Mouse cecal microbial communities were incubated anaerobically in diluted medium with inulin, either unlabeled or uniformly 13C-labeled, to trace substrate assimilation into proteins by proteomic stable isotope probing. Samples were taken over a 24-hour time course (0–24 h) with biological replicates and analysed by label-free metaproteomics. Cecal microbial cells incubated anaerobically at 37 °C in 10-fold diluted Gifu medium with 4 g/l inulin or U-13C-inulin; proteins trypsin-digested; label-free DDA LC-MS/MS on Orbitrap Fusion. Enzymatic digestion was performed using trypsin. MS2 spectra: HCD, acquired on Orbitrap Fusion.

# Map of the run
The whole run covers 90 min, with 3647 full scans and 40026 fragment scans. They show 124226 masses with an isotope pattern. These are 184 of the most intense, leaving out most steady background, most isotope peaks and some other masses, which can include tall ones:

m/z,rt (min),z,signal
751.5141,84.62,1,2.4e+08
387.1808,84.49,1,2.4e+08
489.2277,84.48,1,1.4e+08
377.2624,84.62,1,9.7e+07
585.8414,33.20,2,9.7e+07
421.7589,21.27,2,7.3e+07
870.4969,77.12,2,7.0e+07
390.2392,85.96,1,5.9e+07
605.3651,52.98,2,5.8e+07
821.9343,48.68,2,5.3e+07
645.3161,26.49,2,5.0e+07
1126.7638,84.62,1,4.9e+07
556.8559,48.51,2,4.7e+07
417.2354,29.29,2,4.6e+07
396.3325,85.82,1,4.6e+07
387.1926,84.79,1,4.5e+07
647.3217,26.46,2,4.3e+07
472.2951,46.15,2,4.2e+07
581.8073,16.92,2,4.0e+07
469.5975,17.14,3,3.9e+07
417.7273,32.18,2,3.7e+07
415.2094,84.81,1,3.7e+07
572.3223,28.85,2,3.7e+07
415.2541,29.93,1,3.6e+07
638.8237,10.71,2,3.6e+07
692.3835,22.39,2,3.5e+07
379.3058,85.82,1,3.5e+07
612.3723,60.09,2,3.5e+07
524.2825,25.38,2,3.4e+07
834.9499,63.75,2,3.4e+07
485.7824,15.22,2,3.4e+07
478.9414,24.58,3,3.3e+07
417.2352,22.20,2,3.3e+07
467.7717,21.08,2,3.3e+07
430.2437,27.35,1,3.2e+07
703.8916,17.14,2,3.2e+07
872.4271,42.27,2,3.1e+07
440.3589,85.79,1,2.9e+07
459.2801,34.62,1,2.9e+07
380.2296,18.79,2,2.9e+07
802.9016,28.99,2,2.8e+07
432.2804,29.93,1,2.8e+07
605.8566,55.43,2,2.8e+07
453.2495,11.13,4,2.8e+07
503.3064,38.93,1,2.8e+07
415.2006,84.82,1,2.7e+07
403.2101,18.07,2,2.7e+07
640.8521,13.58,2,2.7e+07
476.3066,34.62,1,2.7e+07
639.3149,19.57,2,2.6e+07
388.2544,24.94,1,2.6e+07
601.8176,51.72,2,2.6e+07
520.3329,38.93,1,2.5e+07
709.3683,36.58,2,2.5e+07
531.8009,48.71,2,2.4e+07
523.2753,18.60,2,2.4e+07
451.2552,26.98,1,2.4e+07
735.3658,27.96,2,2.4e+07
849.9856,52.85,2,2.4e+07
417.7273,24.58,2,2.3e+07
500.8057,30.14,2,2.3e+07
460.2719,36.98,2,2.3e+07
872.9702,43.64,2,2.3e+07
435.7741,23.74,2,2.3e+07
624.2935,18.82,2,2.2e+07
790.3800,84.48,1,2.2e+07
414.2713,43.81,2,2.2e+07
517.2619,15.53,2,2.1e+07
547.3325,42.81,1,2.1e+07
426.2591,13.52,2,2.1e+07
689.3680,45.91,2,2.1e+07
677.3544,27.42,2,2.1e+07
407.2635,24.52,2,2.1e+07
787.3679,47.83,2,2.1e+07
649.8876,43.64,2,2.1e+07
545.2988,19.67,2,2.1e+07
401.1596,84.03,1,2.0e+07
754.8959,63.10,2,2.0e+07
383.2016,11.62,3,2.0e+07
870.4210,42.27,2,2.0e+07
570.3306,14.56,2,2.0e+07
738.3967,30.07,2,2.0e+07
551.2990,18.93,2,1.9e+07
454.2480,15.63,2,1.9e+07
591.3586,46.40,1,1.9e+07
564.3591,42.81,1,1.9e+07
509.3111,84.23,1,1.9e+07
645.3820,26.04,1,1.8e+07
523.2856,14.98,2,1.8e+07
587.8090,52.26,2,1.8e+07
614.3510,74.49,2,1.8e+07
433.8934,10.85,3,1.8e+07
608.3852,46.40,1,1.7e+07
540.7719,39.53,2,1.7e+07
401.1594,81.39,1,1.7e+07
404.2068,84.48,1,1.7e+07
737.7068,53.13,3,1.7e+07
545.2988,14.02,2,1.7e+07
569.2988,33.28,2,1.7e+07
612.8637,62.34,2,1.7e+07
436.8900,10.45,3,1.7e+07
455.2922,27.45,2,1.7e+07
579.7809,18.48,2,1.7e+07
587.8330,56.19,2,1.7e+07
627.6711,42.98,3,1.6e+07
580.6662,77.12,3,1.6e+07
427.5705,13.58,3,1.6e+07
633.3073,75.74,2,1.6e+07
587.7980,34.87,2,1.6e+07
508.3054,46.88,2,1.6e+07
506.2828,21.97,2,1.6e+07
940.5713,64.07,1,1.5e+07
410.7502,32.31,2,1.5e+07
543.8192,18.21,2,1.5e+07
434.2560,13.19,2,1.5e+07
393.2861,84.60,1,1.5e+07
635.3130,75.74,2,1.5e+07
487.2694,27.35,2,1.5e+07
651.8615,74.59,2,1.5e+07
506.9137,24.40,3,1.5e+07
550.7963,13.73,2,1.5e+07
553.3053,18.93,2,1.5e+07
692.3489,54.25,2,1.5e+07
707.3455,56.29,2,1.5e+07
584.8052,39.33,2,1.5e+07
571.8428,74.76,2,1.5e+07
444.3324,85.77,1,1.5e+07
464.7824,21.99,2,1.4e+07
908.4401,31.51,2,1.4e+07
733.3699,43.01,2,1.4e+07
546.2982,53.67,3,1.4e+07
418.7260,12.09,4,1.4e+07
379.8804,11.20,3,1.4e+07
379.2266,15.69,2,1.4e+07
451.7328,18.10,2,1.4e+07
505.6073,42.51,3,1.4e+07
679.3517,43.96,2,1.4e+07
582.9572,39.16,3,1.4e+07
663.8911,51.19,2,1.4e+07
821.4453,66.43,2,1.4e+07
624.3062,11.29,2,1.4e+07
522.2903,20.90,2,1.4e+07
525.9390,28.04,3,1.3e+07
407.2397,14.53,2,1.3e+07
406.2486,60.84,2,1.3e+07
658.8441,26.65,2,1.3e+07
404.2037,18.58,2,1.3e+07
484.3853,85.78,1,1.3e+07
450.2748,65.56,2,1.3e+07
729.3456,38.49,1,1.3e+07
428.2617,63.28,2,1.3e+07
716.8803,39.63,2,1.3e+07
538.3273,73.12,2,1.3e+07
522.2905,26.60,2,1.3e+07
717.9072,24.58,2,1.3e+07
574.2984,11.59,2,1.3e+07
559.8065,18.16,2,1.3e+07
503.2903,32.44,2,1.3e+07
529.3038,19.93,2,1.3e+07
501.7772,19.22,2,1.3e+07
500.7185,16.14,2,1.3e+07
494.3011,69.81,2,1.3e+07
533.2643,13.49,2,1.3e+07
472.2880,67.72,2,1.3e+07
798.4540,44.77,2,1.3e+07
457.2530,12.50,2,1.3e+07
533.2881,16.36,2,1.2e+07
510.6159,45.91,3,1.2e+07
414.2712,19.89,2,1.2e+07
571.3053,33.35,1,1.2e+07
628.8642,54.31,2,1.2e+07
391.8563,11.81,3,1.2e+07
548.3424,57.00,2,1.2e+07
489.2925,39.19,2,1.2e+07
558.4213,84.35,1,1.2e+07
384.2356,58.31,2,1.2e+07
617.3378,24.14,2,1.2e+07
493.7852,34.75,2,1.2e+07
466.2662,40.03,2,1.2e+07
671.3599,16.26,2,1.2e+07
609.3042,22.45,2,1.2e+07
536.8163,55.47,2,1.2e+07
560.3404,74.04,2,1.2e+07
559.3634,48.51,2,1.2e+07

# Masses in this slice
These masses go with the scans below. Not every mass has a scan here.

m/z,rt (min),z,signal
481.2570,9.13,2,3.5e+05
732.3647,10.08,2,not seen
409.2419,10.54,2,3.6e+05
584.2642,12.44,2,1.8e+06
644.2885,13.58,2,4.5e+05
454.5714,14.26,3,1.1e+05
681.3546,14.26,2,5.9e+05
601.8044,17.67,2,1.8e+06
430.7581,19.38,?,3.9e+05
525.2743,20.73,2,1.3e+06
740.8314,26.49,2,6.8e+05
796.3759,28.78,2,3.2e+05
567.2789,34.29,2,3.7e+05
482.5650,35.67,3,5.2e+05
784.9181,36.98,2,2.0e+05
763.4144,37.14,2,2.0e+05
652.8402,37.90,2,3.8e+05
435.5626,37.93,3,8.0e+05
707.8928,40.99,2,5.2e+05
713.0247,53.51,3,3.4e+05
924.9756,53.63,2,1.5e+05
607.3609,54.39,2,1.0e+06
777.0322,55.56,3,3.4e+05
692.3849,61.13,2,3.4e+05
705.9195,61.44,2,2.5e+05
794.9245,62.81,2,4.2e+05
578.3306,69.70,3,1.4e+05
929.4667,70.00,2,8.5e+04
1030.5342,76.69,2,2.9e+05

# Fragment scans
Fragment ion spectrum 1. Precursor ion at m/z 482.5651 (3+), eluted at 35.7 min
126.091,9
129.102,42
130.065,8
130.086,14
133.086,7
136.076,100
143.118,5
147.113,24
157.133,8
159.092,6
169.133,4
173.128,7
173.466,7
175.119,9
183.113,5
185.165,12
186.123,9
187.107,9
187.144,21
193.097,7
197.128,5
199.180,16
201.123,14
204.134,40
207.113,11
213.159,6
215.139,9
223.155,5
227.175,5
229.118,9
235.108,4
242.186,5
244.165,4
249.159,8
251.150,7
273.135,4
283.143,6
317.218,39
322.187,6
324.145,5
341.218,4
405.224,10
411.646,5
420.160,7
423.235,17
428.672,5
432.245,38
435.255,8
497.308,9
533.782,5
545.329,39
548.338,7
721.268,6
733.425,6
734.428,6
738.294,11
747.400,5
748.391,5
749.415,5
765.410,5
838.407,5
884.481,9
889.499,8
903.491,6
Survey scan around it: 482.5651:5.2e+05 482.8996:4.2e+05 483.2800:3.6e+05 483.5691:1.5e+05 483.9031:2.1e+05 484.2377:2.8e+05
Peak assignments: y1-H2O+ = 129.102 | y1-NH3+ = 130.086 | imm. Y = 136.076 | y1+ = 147.113 | imm. W = 159.092 | y2-H2O+ = 186.123 | y2-NH3+ = 187.107 | int LD-CO = 201.123 | y2+ = 204.134 | int LD = 229.118 | a2+ = 273.135 | y3+ = 317.218 | int WH = 324.145 | y4+ = 432.245 | y5+ = 545.329 | b6-NH3+ = 721.268 | b6+ = 738.294 | y7-H2O+ = 747.400 | y7-NH3+ = 748.391 | y7+ = 765.410
First choice: NWHENGYLDLGK, near certain, 99%

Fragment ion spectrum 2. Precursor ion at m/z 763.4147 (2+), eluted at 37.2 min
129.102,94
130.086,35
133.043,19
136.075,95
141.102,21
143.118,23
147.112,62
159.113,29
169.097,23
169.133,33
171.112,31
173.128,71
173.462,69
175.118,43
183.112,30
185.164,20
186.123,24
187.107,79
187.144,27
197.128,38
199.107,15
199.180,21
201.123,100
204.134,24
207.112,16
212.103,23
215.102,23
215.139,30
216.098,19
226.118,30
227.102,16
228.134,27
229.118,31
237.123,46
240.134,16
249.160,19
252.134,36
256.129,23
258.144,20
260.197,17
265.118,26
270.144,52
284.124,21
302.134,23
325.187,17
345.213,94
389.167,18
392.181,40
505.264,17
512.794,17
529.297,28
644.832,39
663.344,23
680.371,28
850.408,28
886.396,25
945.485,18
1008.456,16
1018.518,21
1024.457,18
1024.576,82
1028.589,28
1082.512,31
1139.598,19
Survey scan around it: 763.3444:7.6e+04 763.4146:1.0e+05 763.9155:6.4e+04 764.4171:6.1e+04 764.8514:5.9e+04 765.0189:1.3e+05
Peak assignments: y1-H2O+ = 129.102 | y1-NH3+ = 130.086 | y1+ = 147.112 | a2+ = 173.128 | b2-H2O+ = 183.112 | b2+ = 201.123 | b3-H2O+ = 270.144 | int SVD-H2O = 284.124 | int SVD = 302.134 | int PNL = 325.187 | y3+ = 345.213 | int SSVD = 389.167 | y9++ = 512.794 | int PNLQNI = 680.371 | y9+ = 1024.576 | y10+ = 1139.598
First choice: LSSVDPNLQNIPTK, very likely, 90%

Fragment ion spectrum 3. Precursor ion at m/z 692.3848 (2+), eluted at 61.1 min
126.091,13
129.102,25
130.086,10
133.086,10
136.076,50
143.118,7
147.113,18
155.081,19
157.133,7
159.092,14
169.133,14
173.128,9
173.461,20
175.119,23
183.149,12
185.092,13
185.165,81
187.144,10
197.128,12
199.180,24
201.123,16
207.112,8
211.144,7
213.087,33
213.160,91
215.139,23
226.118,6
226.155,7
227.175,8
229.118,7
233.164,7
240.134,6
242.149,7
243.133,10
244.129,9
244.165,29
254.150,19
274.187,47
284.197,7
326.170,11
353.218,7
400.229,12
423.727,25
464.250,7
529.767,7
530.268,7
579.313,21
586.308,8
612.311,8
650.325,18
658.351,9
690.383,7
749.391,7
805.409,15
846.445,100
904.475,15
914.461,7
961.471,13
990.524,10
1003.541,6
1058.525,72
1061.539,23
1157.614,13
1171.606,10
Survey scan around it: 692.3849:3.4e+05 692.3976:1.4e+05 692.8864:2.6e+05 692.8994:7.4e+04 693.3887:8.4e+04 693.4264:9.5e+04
Peak assignments: int PV-CO = 169.133 | y1+ = 175.119 | int LP-CO = 183.149 | int PD-CO = 185.092 | a2+ = 185.165 | int PV = 197.128 | int LP = 211.144 | int PD = 213.087 | b2+ = 213.160 | y2+ = 274.187 | int LPD = 326.170 | y7++ = 423.727 | y9++ = 529.767 | y9++ M+1 = 530.268 | y10++ = 586.308 | y5+ = 650.325 | y6+ = 749.391 | y7+ = 846.445 | y8+ = 961.471 | y9+ = 1058.525 | y10+ = 1171.606
First choice: VILPDPVFNDVR, near certain, 99%
Likely co-fragmented peptide: IIPGVVDGEFLPK (2+, m/z 692.40): y1+ = 147.113 | b2+ = 227.175 | y2+ = 244.165 | y6+ = 690.383 | y7+ = 805.409 | y8+ = 904.475 | y9+ = 1003.541 | y11+ = 1157.614

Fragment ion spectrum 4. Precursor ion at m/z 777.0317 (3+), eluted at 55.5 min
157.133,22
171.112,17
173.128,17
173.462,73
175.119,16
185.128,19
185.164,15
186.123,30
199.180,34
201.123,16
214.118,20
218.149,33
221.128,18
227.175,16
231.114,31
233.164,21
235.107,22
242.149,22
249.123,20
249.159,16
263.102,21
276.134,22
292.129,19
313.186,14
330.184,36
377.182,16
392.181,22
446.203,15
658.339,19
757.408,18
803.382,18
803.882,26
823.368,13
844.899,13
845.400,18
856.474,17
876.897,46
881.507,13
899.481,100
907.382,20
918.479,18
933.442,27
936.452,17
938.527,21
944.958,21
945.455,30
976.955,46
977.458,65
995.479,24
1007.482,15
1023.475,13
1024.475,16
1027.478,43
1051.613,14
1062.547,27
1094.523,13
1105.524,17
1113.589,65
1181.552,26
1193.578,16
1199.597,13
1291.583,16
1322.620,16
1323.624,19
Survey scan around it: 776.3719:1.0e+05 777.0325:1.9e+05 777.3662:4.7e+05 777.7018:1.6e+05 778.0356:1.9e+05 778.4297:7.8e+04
Peak assignments: y2-NH3+ = 201.123 | y2+ = 218.149 | b3+ = 276.134 | b4+ = 377.182 | b5-H2O+ = 446.203 | y14++ = 803.382 | y14++ M+1 = 803.882 | y15-CH4SO++ = 844.899 | y15-CH4SO++ M+1 = 845.400 | y15++ = 876.897 | y8+ = 899.481 | y16++ = 933.442 | y17-CH4SO++ = 944.958 | y17-CH4SO++ M+1 = 945.455 | y17++ = 976.955 | y17++ M+1 = 977.458 | y18-CH4SO++ = 995.479 | y18++ = 1027.478 | y9+ = 1062.547 | y10+ = 1199.597
First choice: AGFTSIM(+15.99)FDGSHYPIEENVAK, very likely, 90%

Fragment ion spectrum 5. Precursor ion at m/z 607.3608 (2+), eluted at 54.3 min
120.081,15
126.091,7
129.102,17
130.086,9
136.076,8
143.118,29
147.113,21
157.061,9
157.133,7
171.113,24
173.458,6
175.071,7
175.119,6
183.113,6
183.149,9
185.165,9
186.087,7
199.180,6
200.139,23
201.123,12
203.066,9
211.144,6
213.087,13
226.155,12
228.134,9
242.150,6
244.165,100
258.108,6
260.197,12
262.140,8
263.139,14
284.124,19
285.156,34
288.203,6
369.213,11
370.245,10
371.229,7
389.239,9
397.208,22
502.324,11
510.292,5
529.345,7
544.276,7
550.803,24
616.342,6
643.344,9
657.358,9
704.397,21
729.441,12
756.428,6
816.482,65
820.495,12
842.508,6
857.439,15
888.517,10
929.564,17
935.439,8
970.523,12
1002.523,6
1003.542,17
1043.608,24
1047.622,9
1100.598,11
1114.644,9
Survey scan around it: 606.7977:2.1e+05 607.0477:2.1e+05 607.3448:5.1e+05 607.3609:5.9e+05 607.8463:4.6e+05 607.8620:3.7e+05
Peak assignments: y1-H2O+ = 129.102 | y1-NH3+ = 130.086 | a2+ = 143.118 | y1+ = 147.113 | b2+ = 171.113 | y2+ = 260.197 | b3+ = 285.156 | y3-H2O+ = 371.229 | y3+ = 389.239 | y4+ = 502.324 | y7+ = 816.482 | y8+ = 929.564 | y9+ = 1043.608 | y10+ = 1114.644
First choice: VANISNIIELK, near certain, 99%
Likely co-fragmented peptide: LPDAIFVVDPK (2+, m/z 607.35): b2+ = 211.144 | y2+ = 244.165 | b4+ = 397.208 | b5+ = 510.292 | b6+ = 657.358 | y6+ = 704.397 | b7+ = 756.428 | y8+ = 888.517 | b9+ = 970.523 | y9+ = 1003.542 | y10+ = 1100.598

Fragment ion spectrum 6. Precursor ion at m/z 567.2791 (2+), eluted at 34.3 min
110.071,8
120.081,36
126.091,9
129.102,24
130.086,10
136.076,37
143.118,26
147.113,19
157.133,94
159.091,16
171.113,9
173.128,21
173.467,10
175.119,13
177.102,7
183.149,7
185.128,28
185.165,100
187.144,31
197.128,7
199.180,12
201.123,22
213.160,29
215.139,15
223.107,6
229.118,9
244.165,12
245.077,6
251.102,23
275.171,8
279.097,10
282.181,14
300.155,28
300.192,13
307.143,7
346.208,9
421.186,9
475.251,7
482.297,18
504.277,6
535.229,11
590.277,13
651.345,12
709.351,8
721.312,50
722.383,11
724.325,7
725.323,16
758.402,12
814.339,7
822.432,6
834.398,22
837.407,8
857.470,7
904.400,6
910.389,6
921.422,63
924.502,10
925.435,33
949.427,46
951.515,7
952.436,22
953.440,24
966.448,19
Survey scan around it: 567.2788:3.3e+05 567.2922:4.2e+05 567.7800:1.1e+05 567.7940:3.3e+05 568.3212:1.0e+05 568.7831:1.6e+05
Peak assignments: y1-H2O+ = 129.102 | y1-NH3+ = 130.086 | y1+ = 147.113 | a2+ = 157.133 | b2+ = 185.128 | y2-NH3+ = 201.123 | y3+ = 275.171 | b3+ = 300.155 | y4+ = 346.208 | y5+ = 475.251 | y6+ = 590.277 | y7+ = 721.312 | y8+ = 834.398 | y9+ = 949.427
First choice: AIDLMDEAGAK, near certain, 99%
Likely co-fragmented peptide: VISIWNNC(+57.02)K (2+, m/z 567.29): b2+ = 213.160 | b3+ = 300.192 | y2+ = 307.143 | y3+ = 421.186 | y4+ = 535.229 | y7+ = 921.422

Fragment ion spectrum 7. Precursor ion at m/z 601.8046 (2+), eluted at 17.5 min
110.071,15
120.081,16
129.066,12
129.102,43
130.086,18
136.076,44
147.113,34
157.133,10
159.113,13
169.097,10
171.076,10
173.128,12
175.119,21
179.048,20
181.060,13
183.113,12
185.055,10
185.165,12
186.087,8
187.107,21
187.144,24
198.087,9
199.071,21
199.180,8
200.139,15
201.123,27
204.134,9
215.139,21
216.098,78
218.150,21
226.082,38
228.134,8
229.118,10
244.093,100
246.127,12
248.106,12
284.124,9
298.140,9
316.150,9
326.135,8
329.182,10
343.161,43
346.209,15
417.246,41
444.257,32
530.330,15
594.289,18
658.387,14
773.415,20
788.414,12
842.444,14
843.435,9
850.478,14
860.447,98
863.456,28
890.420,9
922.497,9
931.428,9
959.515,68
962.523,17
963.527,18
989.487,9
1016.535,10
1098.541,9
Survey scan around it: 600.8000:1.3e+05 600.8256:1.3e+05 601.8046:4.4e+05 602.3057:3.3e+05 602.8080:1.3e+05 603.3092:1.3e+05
Peak assignments: y1-H2O+ = 129.102 | y1-NH3+ = 130.086 | y1+ = 147.113 | int VS-CO = 159.113 | int VS-H2O = 169.097 | int VS = 187.107 | y2-H2O+ = 200.139 | y2-NH3+ = 201.123 | a2+ = 216.098 | y2+ = 218.150 | b2-H2O+ = 226.082 | int EV = 229.118 | b2+ = 244.093 | int EVS-H2O = 298.140 | int EVS = 316.150 | b3-NH3+ = 326.135 | y3-NH3+ = 329.182 | b3+ = 343.161 | y3+ = 346.209 | y4+ = 417.246 | y5+ = 530.330 | y6+ = 658.387 | y7+ = 773.415 | y8+ = 860.447 | y9+ = 959.515
First choice: NEVSDQIAQAK, near certain, 99%

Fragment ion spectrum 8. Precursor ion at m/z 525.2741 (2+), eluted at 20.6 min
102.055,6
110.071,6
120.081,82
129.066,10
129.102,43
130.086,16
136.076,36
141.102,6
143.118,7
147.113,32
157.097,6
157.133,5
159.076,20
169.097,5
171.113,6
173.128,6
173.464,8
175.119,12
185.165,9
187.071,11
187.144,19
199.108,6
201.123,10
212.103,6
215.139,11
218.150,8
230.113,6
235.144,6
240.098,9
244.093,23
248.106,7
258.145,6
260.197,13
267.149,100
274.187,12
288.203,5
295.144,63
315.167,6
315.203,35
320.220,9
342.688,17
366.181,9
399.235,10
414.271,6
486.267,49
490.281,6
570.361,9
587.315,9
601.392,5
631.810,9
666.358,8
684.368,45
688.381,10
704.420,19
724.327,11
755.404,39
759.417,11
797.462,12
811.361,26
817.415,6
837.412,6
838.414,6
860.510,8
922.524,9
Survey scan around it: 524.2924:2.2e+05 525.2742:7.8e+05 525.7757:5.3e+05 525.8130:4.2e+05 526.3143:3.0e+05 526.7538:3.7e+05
Peak assignments: imm. F = 120.081 | y1-H2O+ = 129.102 | y1-NH3+ = 130.086 | int AP-CO = 141.102 | y1+ = 147.113 | int AP = 169.097 | int PT-CO = 171.113 | int PT = 199.108 | int PN = 212.103 | y2-NH3+ = 258.145 | a2+ = 267.149 | b2+ = 295.144 | y6++ = 342.688 | b3+ = 366.181 | y4+ = 486.267 | y5+ = 587.315 | y6-H2O+ = 666.358 | y6+ = 684.368 | y7+ = 755.404
First choice: FFAPTPNQK, near certain, 99%

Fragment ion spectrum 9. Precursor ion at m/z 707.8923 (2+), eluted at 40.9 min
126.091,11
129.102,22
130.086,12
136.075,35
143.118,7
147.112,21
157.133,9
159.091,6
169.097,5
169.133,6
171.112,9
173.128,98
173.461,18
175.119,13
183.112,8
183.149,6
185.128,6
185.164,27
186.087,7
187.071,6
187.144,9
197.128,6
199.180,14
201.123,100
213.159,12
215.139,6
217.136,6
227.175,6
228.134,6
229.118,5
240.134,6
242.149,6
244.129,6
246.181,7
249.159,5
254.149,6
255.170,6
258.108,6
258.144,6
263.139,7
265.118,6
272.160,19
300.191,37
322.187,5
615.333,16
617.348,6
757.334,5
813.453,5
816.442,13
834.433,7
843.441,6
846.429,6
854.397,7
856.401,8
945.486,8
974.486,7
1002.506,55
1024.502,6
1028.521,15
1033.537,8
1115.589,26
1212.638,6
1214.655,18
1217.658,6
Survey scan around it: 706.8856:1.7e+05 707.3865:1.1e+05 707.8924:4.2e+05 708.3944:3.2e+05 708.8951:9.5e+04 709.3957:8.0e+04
Peak assignments: y1-H2O+ = 129.102 | y1-NH3+ = 130.086 | int IG-CO = 143.118 | y1+ = 147.112 | int IG = 171.112 | a2+ = 173.128 | b2-H2O+ = 183.112 | int VI-CO = 185.164 | int GE = 187.071 | b2+ = 201.123 | int VI = 213.159 | y2+ = 246.181 | int QE = 258.108 | b3+ = 300.191 | y5+ = 617.348 | y7+ = 816.442 | y8+ = 945.486 | y9+ = 1002.506 | y10+ = 1115.589 | y11+ = 1214.655
First choice: TVVIGEAQEELVK, near certain, 99%
Likely co-fragmented peptide: TVALGQVEPELEK (2+, m/z 706.89): b3+ = 272.160 | y5+ = 615.333 | y7+ = 843.441 | y9+ = 1028.521 | y11+ = 1212.638

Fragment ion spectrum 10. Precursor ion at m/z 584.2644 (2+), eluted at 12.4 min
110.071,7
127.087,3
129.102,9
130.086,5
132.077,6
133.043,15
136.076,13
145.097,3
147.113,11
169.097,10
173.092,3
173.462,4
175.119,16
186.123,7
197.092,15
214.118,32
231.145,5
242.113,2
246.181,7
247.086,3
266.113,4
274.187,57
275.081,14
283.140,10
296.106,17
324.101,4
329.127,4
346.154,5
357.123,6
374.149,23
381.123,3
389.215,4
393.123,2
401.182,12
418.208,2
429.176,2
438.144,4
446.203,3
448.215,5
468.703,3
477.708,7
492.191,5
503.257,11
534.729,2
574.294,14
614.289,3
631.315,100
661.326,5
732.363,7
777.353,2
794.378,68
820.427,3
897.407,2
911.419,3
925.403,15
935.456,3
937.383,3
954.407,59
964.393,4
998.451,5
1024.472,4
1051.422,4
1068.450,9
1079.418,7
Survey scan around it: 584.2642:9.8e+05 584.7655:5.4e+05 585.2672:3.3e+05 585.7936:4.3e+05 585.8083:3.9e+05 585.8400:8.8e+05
Peak assignments: imm. C(cam) = 133.043 | imm. Y = 136.076 | y1+ = 175.119 | a2+ = 186.123 | b2-NH3+ = 197.092 | b2+ = 214.118 | int NC(+57.02)-CO = 247.086 | y2+ = 274.187 | int NC(+57.02) = 275.081 | int C(+57.02)Y-CO = 296.106 | int C(+57.02)Y = 324.101 | a3+ = 346.154 | b3-NH3+ = 357.123 | b3+ = 374.149 | int C(+57.02)YG = 381.123 | y3+ = 389.215 | int NC(+57.02)Y = 438.144 | y8-H2O++ = 468.703 | y8++ = 477.708 | y4+ = 503.257 | y9++ = 534.729 | y5+ = 574.294 | y6-NH3+ = 614.289 | y6+ = 631.315 | y7-NH3+ = 777.353 | y7+ = 794.378 | y8-NH3+ = 937.383 | y8+ = 954.407 | y9-NH3+ = 1051.422 | y9+ = 1068.450
First choice: VNC(+57.02)YGANDVR, near certain, 99%

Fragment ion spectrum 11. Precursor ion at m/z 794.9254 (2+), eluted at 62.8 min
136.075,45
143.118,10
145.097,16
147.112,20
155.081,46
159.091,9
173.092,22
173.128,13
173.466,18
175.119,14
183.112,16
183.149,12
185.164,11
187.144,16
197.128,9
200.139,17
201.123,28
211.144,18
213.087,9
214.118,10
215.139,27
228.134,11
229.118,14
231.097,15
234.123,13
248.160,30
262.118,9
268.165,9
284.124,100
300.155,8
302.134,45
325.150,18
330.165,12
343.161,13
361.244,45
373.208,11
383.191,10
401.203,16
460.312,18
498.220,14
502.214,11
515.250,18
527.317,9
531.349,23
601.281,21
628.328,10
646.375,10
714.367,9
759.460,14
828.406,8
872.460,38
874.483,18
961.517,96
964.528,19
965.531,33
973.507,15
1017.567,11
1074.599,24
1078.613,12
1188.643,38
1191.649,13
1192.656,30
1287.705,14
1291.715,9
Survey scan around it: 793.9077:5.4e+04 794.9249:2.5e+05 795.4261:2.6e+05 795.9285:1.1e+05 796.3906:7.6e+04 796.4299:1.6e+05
Peak assignments: a2+ = 145.097 | y1+ = 147.112 | b2-H2O+ = 155.081 | b2+ = 173.092 | int IS-CO = 173.128 | int IS-H2O = 183.112 | int IT-CO = 187.144 | int IT-H2O = 197.128 | int NI-CO = 200.139 | int IS = 201.123 | int TE-H2O = 213.087 | int VN = 214.118 | int IT = 215.139 | int NI = 228.134 | int EV = 229.118 | int TE = 231.097 | y2+ = 248.160 | b3-H2O+ = 284.124 | int LDA = 300.155 | b3+ = 302.134 | int EVN-H2O = 325.150 | int TEV = 330.165 | int EVN = 343.161 | y3+ = 361.244 | a4+ = 373.208 | b4-H2O+ = 383.191 | b4+ = 401.203 | y4+ = 460.312 | b5-NH3+ = 498.220 | b5+ = 515.250 | y5+ = 531.349 | b6+ = 628.328 | y6+ = 646.375 | y7+ = 759.460 | y8+ = 874.483 | y9+ = 961.517 | y10+ = 1074.599 | y11+ = 1188.643 | y12+ = 1287.705
First choice: ATEVNISDLDAVITK, near certain, 99%

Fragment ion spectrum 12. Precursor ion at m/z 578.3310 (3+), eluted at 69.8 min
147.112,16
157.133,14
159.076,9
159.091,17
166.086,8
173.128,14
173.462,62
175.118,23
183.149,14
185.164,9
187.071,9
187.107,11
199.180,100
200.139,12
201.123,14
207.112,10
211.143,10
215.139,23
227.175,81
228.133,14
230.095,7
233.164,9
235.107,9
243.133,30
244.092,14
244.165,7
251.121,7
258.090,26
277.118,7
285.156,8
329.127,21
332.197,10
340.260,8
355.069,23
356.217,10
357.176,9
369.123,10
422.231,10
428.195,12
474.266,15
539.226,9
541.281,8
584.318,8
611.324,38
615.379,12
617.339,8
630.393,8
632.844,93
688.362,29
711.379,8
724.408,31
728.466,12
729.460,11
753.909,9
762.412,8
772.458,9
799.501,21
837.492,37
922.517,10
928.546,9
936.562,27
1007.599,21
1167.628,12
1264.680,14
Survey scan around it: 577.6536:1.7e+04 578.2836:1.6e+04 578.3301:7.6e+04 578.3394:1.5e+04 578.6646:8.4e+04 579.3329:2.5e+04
Peak assignments: y1+ = 175.118 | a2+ = 199.180 | int IE-CO = 215.139 | b2+ = 227.175 | int PC(+57.02)-CO = 230.095 | int IE = 243.133 | int PC(+57.02) = 258.090 | int PC(+57.02)A = 329.127 | b3+ = 340.260 | int LIE = 356.217 | int PC(+57.02)AV = 428.195 | y4+ = 474.266 | int PC(+57.02)AVL = 541.281 | y10++ = 584.318 | y5+ = 611.324 | y11++ = 632.844 | y12-H2O++ = 688.362 | y6+ = 724.408 | y13++ = 753.909 | y7+ = 837.492 | y8+ = 936.562 | y9+ = 1007.599 | y10+ = 1167.628 | y11+ = 1264.680
First choice: ILIEPC(+57.02)AVLIHAVER, near certain, 99%

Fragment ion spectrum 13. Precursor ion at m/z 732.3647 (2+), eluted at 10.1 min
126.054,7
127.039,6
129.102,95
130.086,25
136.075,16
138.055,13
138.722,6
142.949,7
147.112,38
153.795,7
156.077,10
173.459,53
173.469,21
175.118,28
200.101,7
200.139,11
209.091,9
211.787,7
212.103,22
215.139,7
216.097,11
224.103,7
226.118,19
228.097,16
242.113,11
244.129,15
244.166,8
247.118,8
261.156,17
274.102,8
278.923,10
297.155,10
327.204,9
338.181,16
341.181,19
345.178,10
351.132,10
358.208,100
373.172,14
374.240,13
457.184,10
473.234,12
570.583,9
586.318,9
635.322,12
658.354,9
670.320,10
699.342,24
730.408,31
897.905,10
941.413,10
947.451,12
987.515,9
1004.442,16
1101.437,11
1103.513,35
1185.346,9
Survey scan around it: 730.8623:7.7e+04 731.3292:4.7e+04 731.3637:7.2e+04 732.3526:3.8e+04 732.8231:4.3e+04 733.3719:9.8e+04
Peak assignments: y1-H2O+ = 129.102 | y1-NH3+ = 130.086 | y1+ = 147.112 | b2+ = 200.139 | y2-NH3+ = 244.129 | y2+ = 261.156 | int ESG = 274.102 | y3-NH3+ = 341.181 | y3+ = 358.208 | b4-NH3+ = 457.184 | y7+ = 658.354 | y10+ = 987.515 | b10+ = 1004.442 | b11+ = 1103.513
First choice: KAC(+57.02)NIESGSGVPNK with an M+3 precursor, near certain, 99%

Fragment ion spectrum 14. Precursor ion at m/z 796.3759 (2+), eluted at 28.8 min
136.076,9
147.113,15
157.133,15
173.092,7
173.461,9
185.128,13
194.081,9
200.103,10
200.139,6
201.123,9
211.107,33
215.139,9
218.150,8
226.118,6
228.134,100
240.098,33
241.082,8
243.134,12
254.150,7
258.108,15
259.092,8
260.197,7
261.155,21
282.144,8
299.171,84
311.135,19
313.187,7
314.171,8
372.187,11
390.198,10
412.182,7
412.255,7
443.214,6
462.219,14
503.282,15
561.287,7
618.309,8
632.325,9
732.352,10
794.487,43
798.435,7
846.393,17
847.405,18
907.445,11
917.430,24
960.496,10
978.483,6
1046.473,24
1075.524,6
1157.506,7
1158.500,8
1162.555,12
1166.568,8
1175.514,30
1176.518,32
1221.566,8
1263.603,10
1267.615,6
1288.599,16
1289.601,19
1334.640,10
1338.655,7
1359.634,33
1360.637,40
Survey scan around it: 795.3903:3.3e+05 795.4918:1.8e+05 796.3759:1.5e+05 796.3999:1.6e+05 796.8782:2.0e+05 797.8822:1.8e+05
Peak assignments: y1+ = 147.113 | y2-H2O+ = 200.139 | y2-NH3+ = 201.123 | y2+ = 218.150 | b2-H2O+ = 240.098 | b2-NH3+ = 241.082 | b2+ = 258.108 | b3-H2O+ = 311.135 | b4-H2O+ = 412.182 | y4+ = 462.219 | y5+ = 561.287 | y6+ = 632.325 | y9+ = 960.496 | y10+ = 1075.524 | y11+ = 1162.555 | y12+ = 1263.603 | y13+ = 1334.640
First choice: EQATSDLNTAVDEAK, near certain, 99%

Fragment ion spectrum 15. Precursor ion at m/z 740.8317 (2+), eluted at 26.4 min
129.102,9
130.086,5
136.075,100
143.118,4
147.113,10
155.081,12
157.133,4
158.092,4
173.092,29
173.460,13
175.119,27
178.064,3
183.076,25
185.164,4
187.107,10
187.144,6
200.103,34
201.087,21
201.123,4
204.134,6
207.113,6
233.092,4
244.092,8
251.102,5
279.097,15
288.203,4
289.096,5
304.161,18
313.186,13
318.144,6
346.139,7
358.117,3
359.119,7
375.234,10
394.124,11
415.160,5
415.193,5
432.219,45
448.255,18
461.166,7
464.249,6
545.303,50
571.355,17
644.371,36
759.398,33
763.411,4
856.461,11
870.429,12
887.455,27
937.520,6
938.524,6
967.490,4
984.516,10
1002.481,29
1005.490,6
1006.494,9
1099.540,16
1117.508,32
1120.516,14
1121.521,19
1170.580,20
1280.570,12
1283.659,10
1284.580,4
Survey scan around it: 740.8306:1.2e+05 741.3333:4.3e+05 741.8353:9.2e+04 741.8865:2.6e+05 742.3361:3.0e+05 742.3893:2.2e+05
Peak assignments: imm. Y = 136.075 | y1-NH3+ = 158.092 | a2+ = 173.092 | y1+ = 175.119 | b2-H2O+ = 183.076 | b2+ = 201.087 | int DQ = 244.092 | int YD-CO = 251.102 | int YD = 279.097 | y2+ = 304.161 | b3-H2O+ = 346.139 | int DDQ = 359.119 | int YDD = 394.124 | y3-NH3+ = 415.193 | y3+ = 432.219 | b4-H2O+ = 461.166 | y4+ = 545.303 | y5+ = 644.371 | y6+ = 759.398 | y7-NH3+ = 870.429 | y7+ = 887.455 | y8+ = 1002.481 | y9+ = 1117.508 | y10+ = 1280.570
First choice: EAYDDQDVIQER, near certain, 99%

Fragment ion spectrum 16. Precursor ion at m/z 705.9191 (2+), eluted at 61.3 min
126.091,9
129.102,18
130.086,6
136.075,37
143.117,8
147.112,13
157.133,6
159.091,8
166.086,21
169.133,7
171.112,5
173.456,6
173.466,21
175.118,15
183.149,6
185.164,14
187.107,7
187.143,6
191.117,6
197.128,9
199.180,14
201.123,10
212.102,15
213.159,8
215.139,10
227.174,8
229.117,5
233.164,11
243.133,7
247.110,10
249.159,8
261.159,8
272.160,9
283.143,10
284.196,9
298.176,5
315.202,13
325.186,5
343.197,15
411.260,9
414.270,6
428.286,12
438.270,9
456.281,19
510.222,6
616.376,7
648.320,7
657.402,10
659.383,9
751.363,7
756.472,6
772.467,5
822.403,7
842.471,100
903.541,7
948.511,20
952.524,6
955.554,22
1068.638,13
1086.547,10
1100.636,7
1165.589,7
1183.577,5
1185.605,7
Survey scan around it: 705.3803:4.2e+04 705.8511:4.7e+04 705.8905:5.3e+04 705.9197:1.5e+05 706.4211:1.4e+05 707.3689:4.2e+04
Peak assignments: y1+ = 175.118 | b3-H2O+ = 212.102 | int TGL = 272.160 | int GLL = 284.196 | a4+ = 315.202 | b4-H2O+ = 325.186 | b4+ = 343.197 | a5+ = 428.286 | b5-H2O+ = 438.270 | b5+ = 456.281 | y6+ = 616.376 | y8+ = 842.471 | y9+ = 955.554 | y10+ = 1068.638
First choice: ATGLLIPESGILAR, very likely, 90%

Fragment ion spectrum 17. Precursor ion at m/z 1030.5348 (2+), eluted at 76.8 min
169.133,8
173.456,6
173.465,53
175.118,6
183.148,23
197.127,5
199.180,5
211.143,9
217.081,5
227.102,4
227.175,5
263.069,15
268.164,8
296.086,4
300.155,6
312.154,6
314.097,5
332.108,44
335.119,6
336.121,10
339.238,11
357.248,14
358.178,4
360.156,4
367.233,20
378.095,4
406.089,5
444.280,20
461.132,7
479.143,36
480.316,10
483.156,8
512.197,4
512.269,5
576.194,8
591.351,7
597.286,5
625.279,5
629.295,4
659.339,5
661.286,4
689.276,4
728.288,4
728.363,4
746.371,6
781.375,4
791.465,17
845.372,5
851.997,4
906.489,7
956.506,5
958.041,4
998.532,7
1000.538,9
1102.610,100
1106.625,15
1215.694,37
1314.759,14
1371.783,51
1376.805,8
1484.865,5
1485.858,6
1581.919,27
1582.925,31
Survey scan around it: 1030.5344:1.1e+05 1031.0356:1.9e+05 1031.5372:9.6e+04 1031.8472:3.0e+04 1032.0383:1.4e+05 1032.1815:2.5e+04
Peak assignments: int PV-CO = 169.133 | int PI-CO = 183.148 | int PV = 197.127 | int PI = 211.143 | b2+ = 217.081 | int DM(+15.99) = 263.069 | int PIG = 268.164 | int PVD = 312.154 | b3-H2O+ = 314.097 | b3+ = 332.108 | y3-H2O+ = 339.238 | y3+ = 357.248 | int M(+15.99)PI = 358.178 | int PIGV = 367.233 | int DDM(+15.99) = 378.095 | y4+ = 444.280 | b4-H2O+ = 461.132 | b4+ = 479.143 | int PIGVI = 480.316 | b5-CH4SO+ = 512.197 | int PVDSL = 512.269 | b5+ = 576.194 | y5+ = 591.351 | b6-CH4SO+ = 625.279 | int PVDSLF = 659.339 | a6+ = 661.286 | b6+ = 689.276 | b7-H2O+ = 728.288 | b8-CH4SO+ = 781.375 | y7+ = 791.465 | b8+ = 845.372 | y8+ = 906.489 | precursor-CH4SO++ = 998.532 | y10+ = 1102.610 | y11+ = 1215.694 | y12+ = 1314.759 | y13+ = 1371.783 | y14+ = 1484.865 | y14+ M+1 = 1485.858 | y15+ = 1581.919 | y15+ M+1 = 1582.925
First choice: TDDM(+15.99)PIGVIPVDSLFSPIK, near certain, 99%

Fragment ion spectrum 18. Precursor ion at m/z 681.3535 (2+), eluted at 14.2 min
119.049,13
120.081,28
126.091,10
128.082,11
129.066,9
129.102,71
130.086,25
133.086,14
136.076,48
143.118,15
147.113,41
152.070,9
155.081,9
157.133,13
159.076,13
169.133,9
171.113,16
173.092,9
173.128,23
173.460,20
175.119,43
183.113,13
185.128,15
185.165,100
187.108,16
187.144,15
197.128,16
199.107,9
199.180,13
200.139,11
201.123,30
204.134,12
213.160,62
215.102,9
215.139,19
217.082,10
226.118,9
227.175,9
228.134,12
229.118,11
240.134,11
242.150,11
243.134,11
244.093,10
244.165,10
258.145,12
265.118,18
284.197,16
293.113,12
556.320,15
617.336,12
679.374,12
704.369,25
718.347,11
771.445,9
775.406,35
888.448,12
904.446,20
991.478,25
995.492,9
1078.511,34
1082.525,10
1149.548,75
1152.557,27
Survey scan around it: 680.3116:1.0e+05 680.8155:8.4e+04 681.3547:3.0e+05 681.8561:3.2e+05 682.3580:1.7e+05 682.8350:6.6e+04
Peak assignments: y1+ = 175.119 | a2+ = 185.165 | b2+ = 213.160 | int VAS-H2O = 240.134 | int VAS = 258.145 | b3+ = 284.197 | y5+ = 617.336 | y6+ = 704.369 | y7+ = 775.406 | y8+ = 904.446 | y9+ = 991.478 | y10+ = 1078.511 | y11+ = 1149.548
First choice: IVASSEASSNLQR, near certain, 99%

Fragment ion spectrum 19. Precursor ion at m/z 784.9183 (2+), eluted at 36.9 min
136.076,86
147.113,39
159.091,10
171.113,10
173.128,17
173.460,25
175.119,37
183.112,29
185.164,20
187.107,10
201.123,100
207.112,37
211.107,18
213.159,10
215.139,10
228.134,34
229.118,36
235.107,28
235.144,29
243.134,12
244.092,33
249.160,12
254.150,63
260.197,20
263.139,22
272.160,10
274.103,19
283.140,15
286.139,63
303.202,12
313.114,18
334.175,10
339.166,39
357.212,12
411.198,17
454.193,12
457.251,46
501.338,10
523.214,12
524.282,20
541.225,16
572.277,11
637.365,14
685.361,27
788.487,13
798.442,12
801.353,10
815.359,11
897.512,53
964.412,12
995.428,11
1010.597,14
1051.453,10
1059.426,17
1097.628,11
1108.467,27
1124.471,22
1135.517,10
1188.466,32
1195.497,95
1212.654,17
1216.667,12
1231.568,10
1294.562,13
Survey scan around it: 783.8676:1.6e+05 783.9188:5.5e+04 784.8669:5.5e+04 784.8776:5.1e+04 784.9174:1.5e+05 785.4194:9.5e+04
Peak assignments: y1+ = 147.113 | a2+ = 201.123 | b2-H2O+ = 211.107 | b2+ = 229.118 | y2+ = 260.197 | int PGQ = 283.140 | b3-H2O+ = 339.166 | int PGQQ = 411.198 | b4-H2O+ = 454.193 | y4+ = 501.338 | int PGQQI = 524.282 | b5-H2O+ = 541.225 | int PGQQII = 637.365 | y8+ = 897.512 | y9+ = 1010.597 | y10+ = 1097.628 | y11+ = 1212.654
First choice: EVQDSLNPGQQIIK, near certain, 99%

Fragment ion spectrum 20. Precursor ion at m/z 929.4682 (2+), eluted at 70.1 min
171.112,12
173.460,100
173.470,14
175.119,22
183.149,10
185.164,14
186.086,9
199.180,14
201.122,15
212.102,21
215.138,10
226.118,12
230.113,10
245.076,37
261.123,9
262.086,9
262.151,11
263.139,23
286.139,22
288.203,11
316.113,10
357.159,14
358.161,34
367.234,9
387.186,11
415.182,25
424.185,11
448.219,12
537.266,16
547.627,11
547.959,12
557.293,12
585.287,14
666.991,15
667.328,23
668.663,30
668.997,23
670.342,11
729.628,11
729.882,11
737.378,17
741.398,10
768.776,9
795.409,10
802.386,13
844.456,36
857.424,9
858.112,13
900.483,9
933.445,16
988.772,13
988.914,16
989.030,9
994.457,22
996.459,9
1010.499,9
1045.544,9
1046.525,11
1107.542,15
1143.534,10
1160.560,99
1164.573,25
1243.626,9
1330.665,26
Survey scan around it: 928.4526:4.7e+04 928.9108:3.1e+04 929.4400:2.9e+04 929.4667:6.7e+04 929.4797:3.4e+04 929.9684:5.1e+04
Peak assignments: b2+ = 171.112 | b3+ = 286.139 | int ADE = 316.113 | int DEI = 358.161 | a4+ = 387.186 | b4+ = 415.182 | int PYY = 424.185 | y4+ = 537.266 | a6+ = 557.293 | b6+ = 585.287 | y6+ = 737.378 | y9-NH3+ = 1143.534 | y9+ = 1160.560 | y11+ = 1330.665
First choice: VADEIGIPYYSINFEK, near certain, 99%

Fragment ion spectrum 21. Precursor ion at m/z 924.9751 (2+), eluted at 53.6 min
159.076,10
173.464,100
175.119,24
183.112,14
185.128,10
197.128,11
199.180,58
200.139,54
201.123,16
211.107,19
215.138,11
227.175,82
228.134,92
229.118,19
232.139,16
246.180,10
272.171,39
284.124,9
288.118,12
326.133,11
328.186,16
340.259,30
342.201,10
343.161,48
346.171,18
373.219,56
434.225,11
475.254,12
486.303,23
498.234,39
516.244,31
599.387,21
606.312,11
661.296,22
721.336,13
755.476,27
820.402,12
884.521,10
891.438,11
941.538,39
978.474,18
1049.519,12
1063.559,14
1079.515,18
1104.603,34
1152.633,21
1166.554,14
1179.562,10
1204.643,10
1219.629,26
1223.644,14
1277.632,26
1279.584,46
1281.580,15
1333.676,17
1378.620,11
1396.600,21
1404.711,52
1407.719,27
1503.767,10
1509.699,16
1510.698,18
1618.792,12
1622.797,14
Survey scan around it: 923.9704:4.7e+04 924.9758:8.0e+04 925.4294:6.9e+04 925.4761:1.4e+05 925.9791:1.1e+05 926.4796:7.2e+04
Peak assignments: a2+ = 199.180 | y2-H2O+ = 200.139 | y2-NH3+ = 201.123 | b2+ = 227.175 | int DTA = 288.118 | b3+ = 340.259 | int ILD = 342.201 | y4+ = 434.225 | y6+ = 606.312 | y7+ = 721.336 | y8+ = 820.402 | y9+ = 891.438 | y10+ = 978.474 | y11+ = 1079.515 | y12+ = 1166.554 | y13+ = 1281.580 | y14+ = 1396.600 | y15+ = 1509.699 | y15+ M+1 = 1510.698 | y16+ = 1622.797
First choice: ILILDDSTSAVDTATDAK, near certain, 99%

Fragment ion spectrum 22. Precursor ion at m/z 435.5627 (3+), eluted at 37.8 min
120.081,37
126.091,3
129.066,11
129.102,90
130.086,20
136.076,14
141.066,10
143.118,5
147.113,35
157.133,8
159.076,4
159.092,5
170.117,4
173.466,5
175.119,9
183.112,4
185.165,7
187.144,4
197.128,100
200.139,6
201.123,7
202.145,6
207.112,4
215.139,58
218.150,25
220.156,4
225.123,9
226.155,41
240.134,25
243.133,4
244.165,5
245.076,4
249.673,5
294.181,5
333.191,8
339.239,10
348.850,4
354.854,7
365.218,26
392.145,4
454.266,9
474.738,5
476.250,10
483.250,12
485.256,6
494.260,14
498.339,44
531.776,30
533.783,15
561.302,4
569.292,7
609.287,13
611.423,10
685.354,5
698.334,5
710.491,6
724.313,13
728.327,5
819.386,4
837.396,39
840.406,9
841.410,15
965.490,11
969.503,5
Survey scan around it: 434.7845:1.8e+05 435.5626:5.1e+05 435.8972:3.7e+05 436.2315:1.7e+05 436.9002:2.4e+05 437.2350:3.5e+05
Peak assignments: imm. F = 120.081 | y1-H2O+ = 129.102 | y1-NH3+ = 130.086 | y1+ = 147.113 | y3++ = 183.112 | y2-H2O+ = 200.139 | y2-NH3+ = 201.123 | a2+ = 215.139 | y2+ = 218.150 | b2-H2O+ = 225.123 | int PK = 226.155 | b2+ = 243.133 | int DE = 245.076 | int LPK = 339.239 | y9+++ = 354.854 | y3+ = 365.218 | int DEF = 392.145 | int PKLD = 454.266 | y8-NH3++ = 474.738 | y4-H2O+ = 476.250 | y8++ = 483.250 | y4+ = 494.260 | y9++ = 531.776 | int PKLDD = 569.292 | y5+ = 609.287 | int PKLDDE = 698.334 | y6+ = 724.313 | y7-H2O+ = 819.386 | y7+ = 837.396 | y8+ = 965.490
First choice: ELPKLDDEFAK, near certain, 99%

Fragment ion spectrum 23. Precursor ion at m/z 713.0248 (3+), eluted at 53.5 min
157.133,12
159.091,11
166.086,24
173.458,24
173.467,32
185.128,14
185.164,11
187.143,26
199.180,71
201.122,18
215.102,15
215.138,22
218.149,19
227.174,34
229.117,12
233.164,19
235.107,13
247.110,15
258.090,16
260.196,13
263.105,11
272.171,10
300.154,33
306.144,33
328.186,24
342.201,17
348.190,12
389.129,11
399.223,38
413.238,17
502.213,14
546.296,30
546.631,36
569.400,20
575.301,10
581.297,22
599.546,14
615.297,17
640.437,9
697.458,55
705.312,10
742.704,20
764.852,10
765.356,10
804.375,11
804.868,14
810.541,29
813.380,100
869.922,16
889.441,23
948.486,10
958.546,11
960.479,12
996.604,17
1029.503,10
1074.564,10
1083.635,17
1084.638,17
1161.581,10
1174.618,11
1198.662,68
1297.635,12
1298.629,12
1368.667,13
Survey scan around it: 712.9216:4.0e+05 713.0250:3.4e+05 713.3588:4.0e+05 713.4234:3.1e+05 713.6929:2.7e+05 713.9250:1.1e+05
Peak assignments: y2-NH3+ = 201.122 | b2+ = 215.102 | y2+ = 218.149 | int DIA = 300.154 | b3+ = 328.186 | b4+ = 399.223 | int DIAL = 413.238 | y5+ = 575.301 | y13++ = 764.852 | y13++ M+1 = 765.356 | y14-H2O++ = 804.375 | y14-NH3++ = 804.868 | y14++ = 813.380 | y15++ = 869.922 | y11+ = 1297.635 | y11+ M+1 = 1298.629 | y12+ = 1368.667
First choice: VDIALPC(+57.02)ATQNELHLEDAK, near certain, 99%

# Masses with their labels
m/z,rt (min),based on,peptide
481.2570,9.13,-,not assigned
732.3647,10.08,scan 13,KAC(+57.02)NIESGSGVPNK with an M+3 precursor
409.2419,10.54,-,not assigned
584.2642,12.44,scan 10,VNC(+57.02)YGANDVR
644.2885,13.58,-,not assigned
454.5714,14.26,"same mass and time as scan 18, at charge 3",IVASSEASSNLQR
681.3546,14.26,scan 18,IVASSEASSNLQR
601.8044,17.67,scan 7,NEVSDQIAQAK
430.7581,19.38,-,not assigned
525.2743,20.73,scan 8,FFAPTPNQK
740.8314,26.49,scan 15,EAYDDQDVIQER
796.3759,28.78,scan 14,EQATSDLNTAVDEAK
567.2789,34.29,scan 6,AIDLMDEAGAK
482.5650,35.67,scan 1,NWHENGYLDLGK
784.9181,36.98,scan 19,EVQDSLNPGQQIIK
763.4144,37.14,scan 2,LSSVDPNLQNIPTK
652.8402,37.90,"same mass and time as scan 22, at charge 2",ELPKLDDEFAK
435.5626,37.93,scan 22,ELPKLDDEFAK
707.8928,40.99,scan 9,TVVIGEAQEELVK
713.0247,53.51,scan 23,VDIALPC(+57.02)ATQNELHLEDAK
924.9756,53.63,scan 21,ILILDDSTSAVDTATDAK
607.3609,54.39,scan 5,VANISNIIELK
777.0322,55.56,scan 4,AGFTSIM(+15.99)FDGSHYPIEENVAK
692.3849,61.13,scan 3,VILPDPVFNDVR
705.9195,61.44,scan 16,ATGLLIPESGILAR
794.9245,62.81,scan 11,ATEVNISDLDAVITK
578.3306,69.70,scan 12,ILIEPC(+57.02)AVLIHAVER
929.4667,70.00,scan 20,VADEIGIPYYSINFEK
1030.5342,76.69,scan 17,TDDM(+15.99)PIGVIPVDSLFSPIK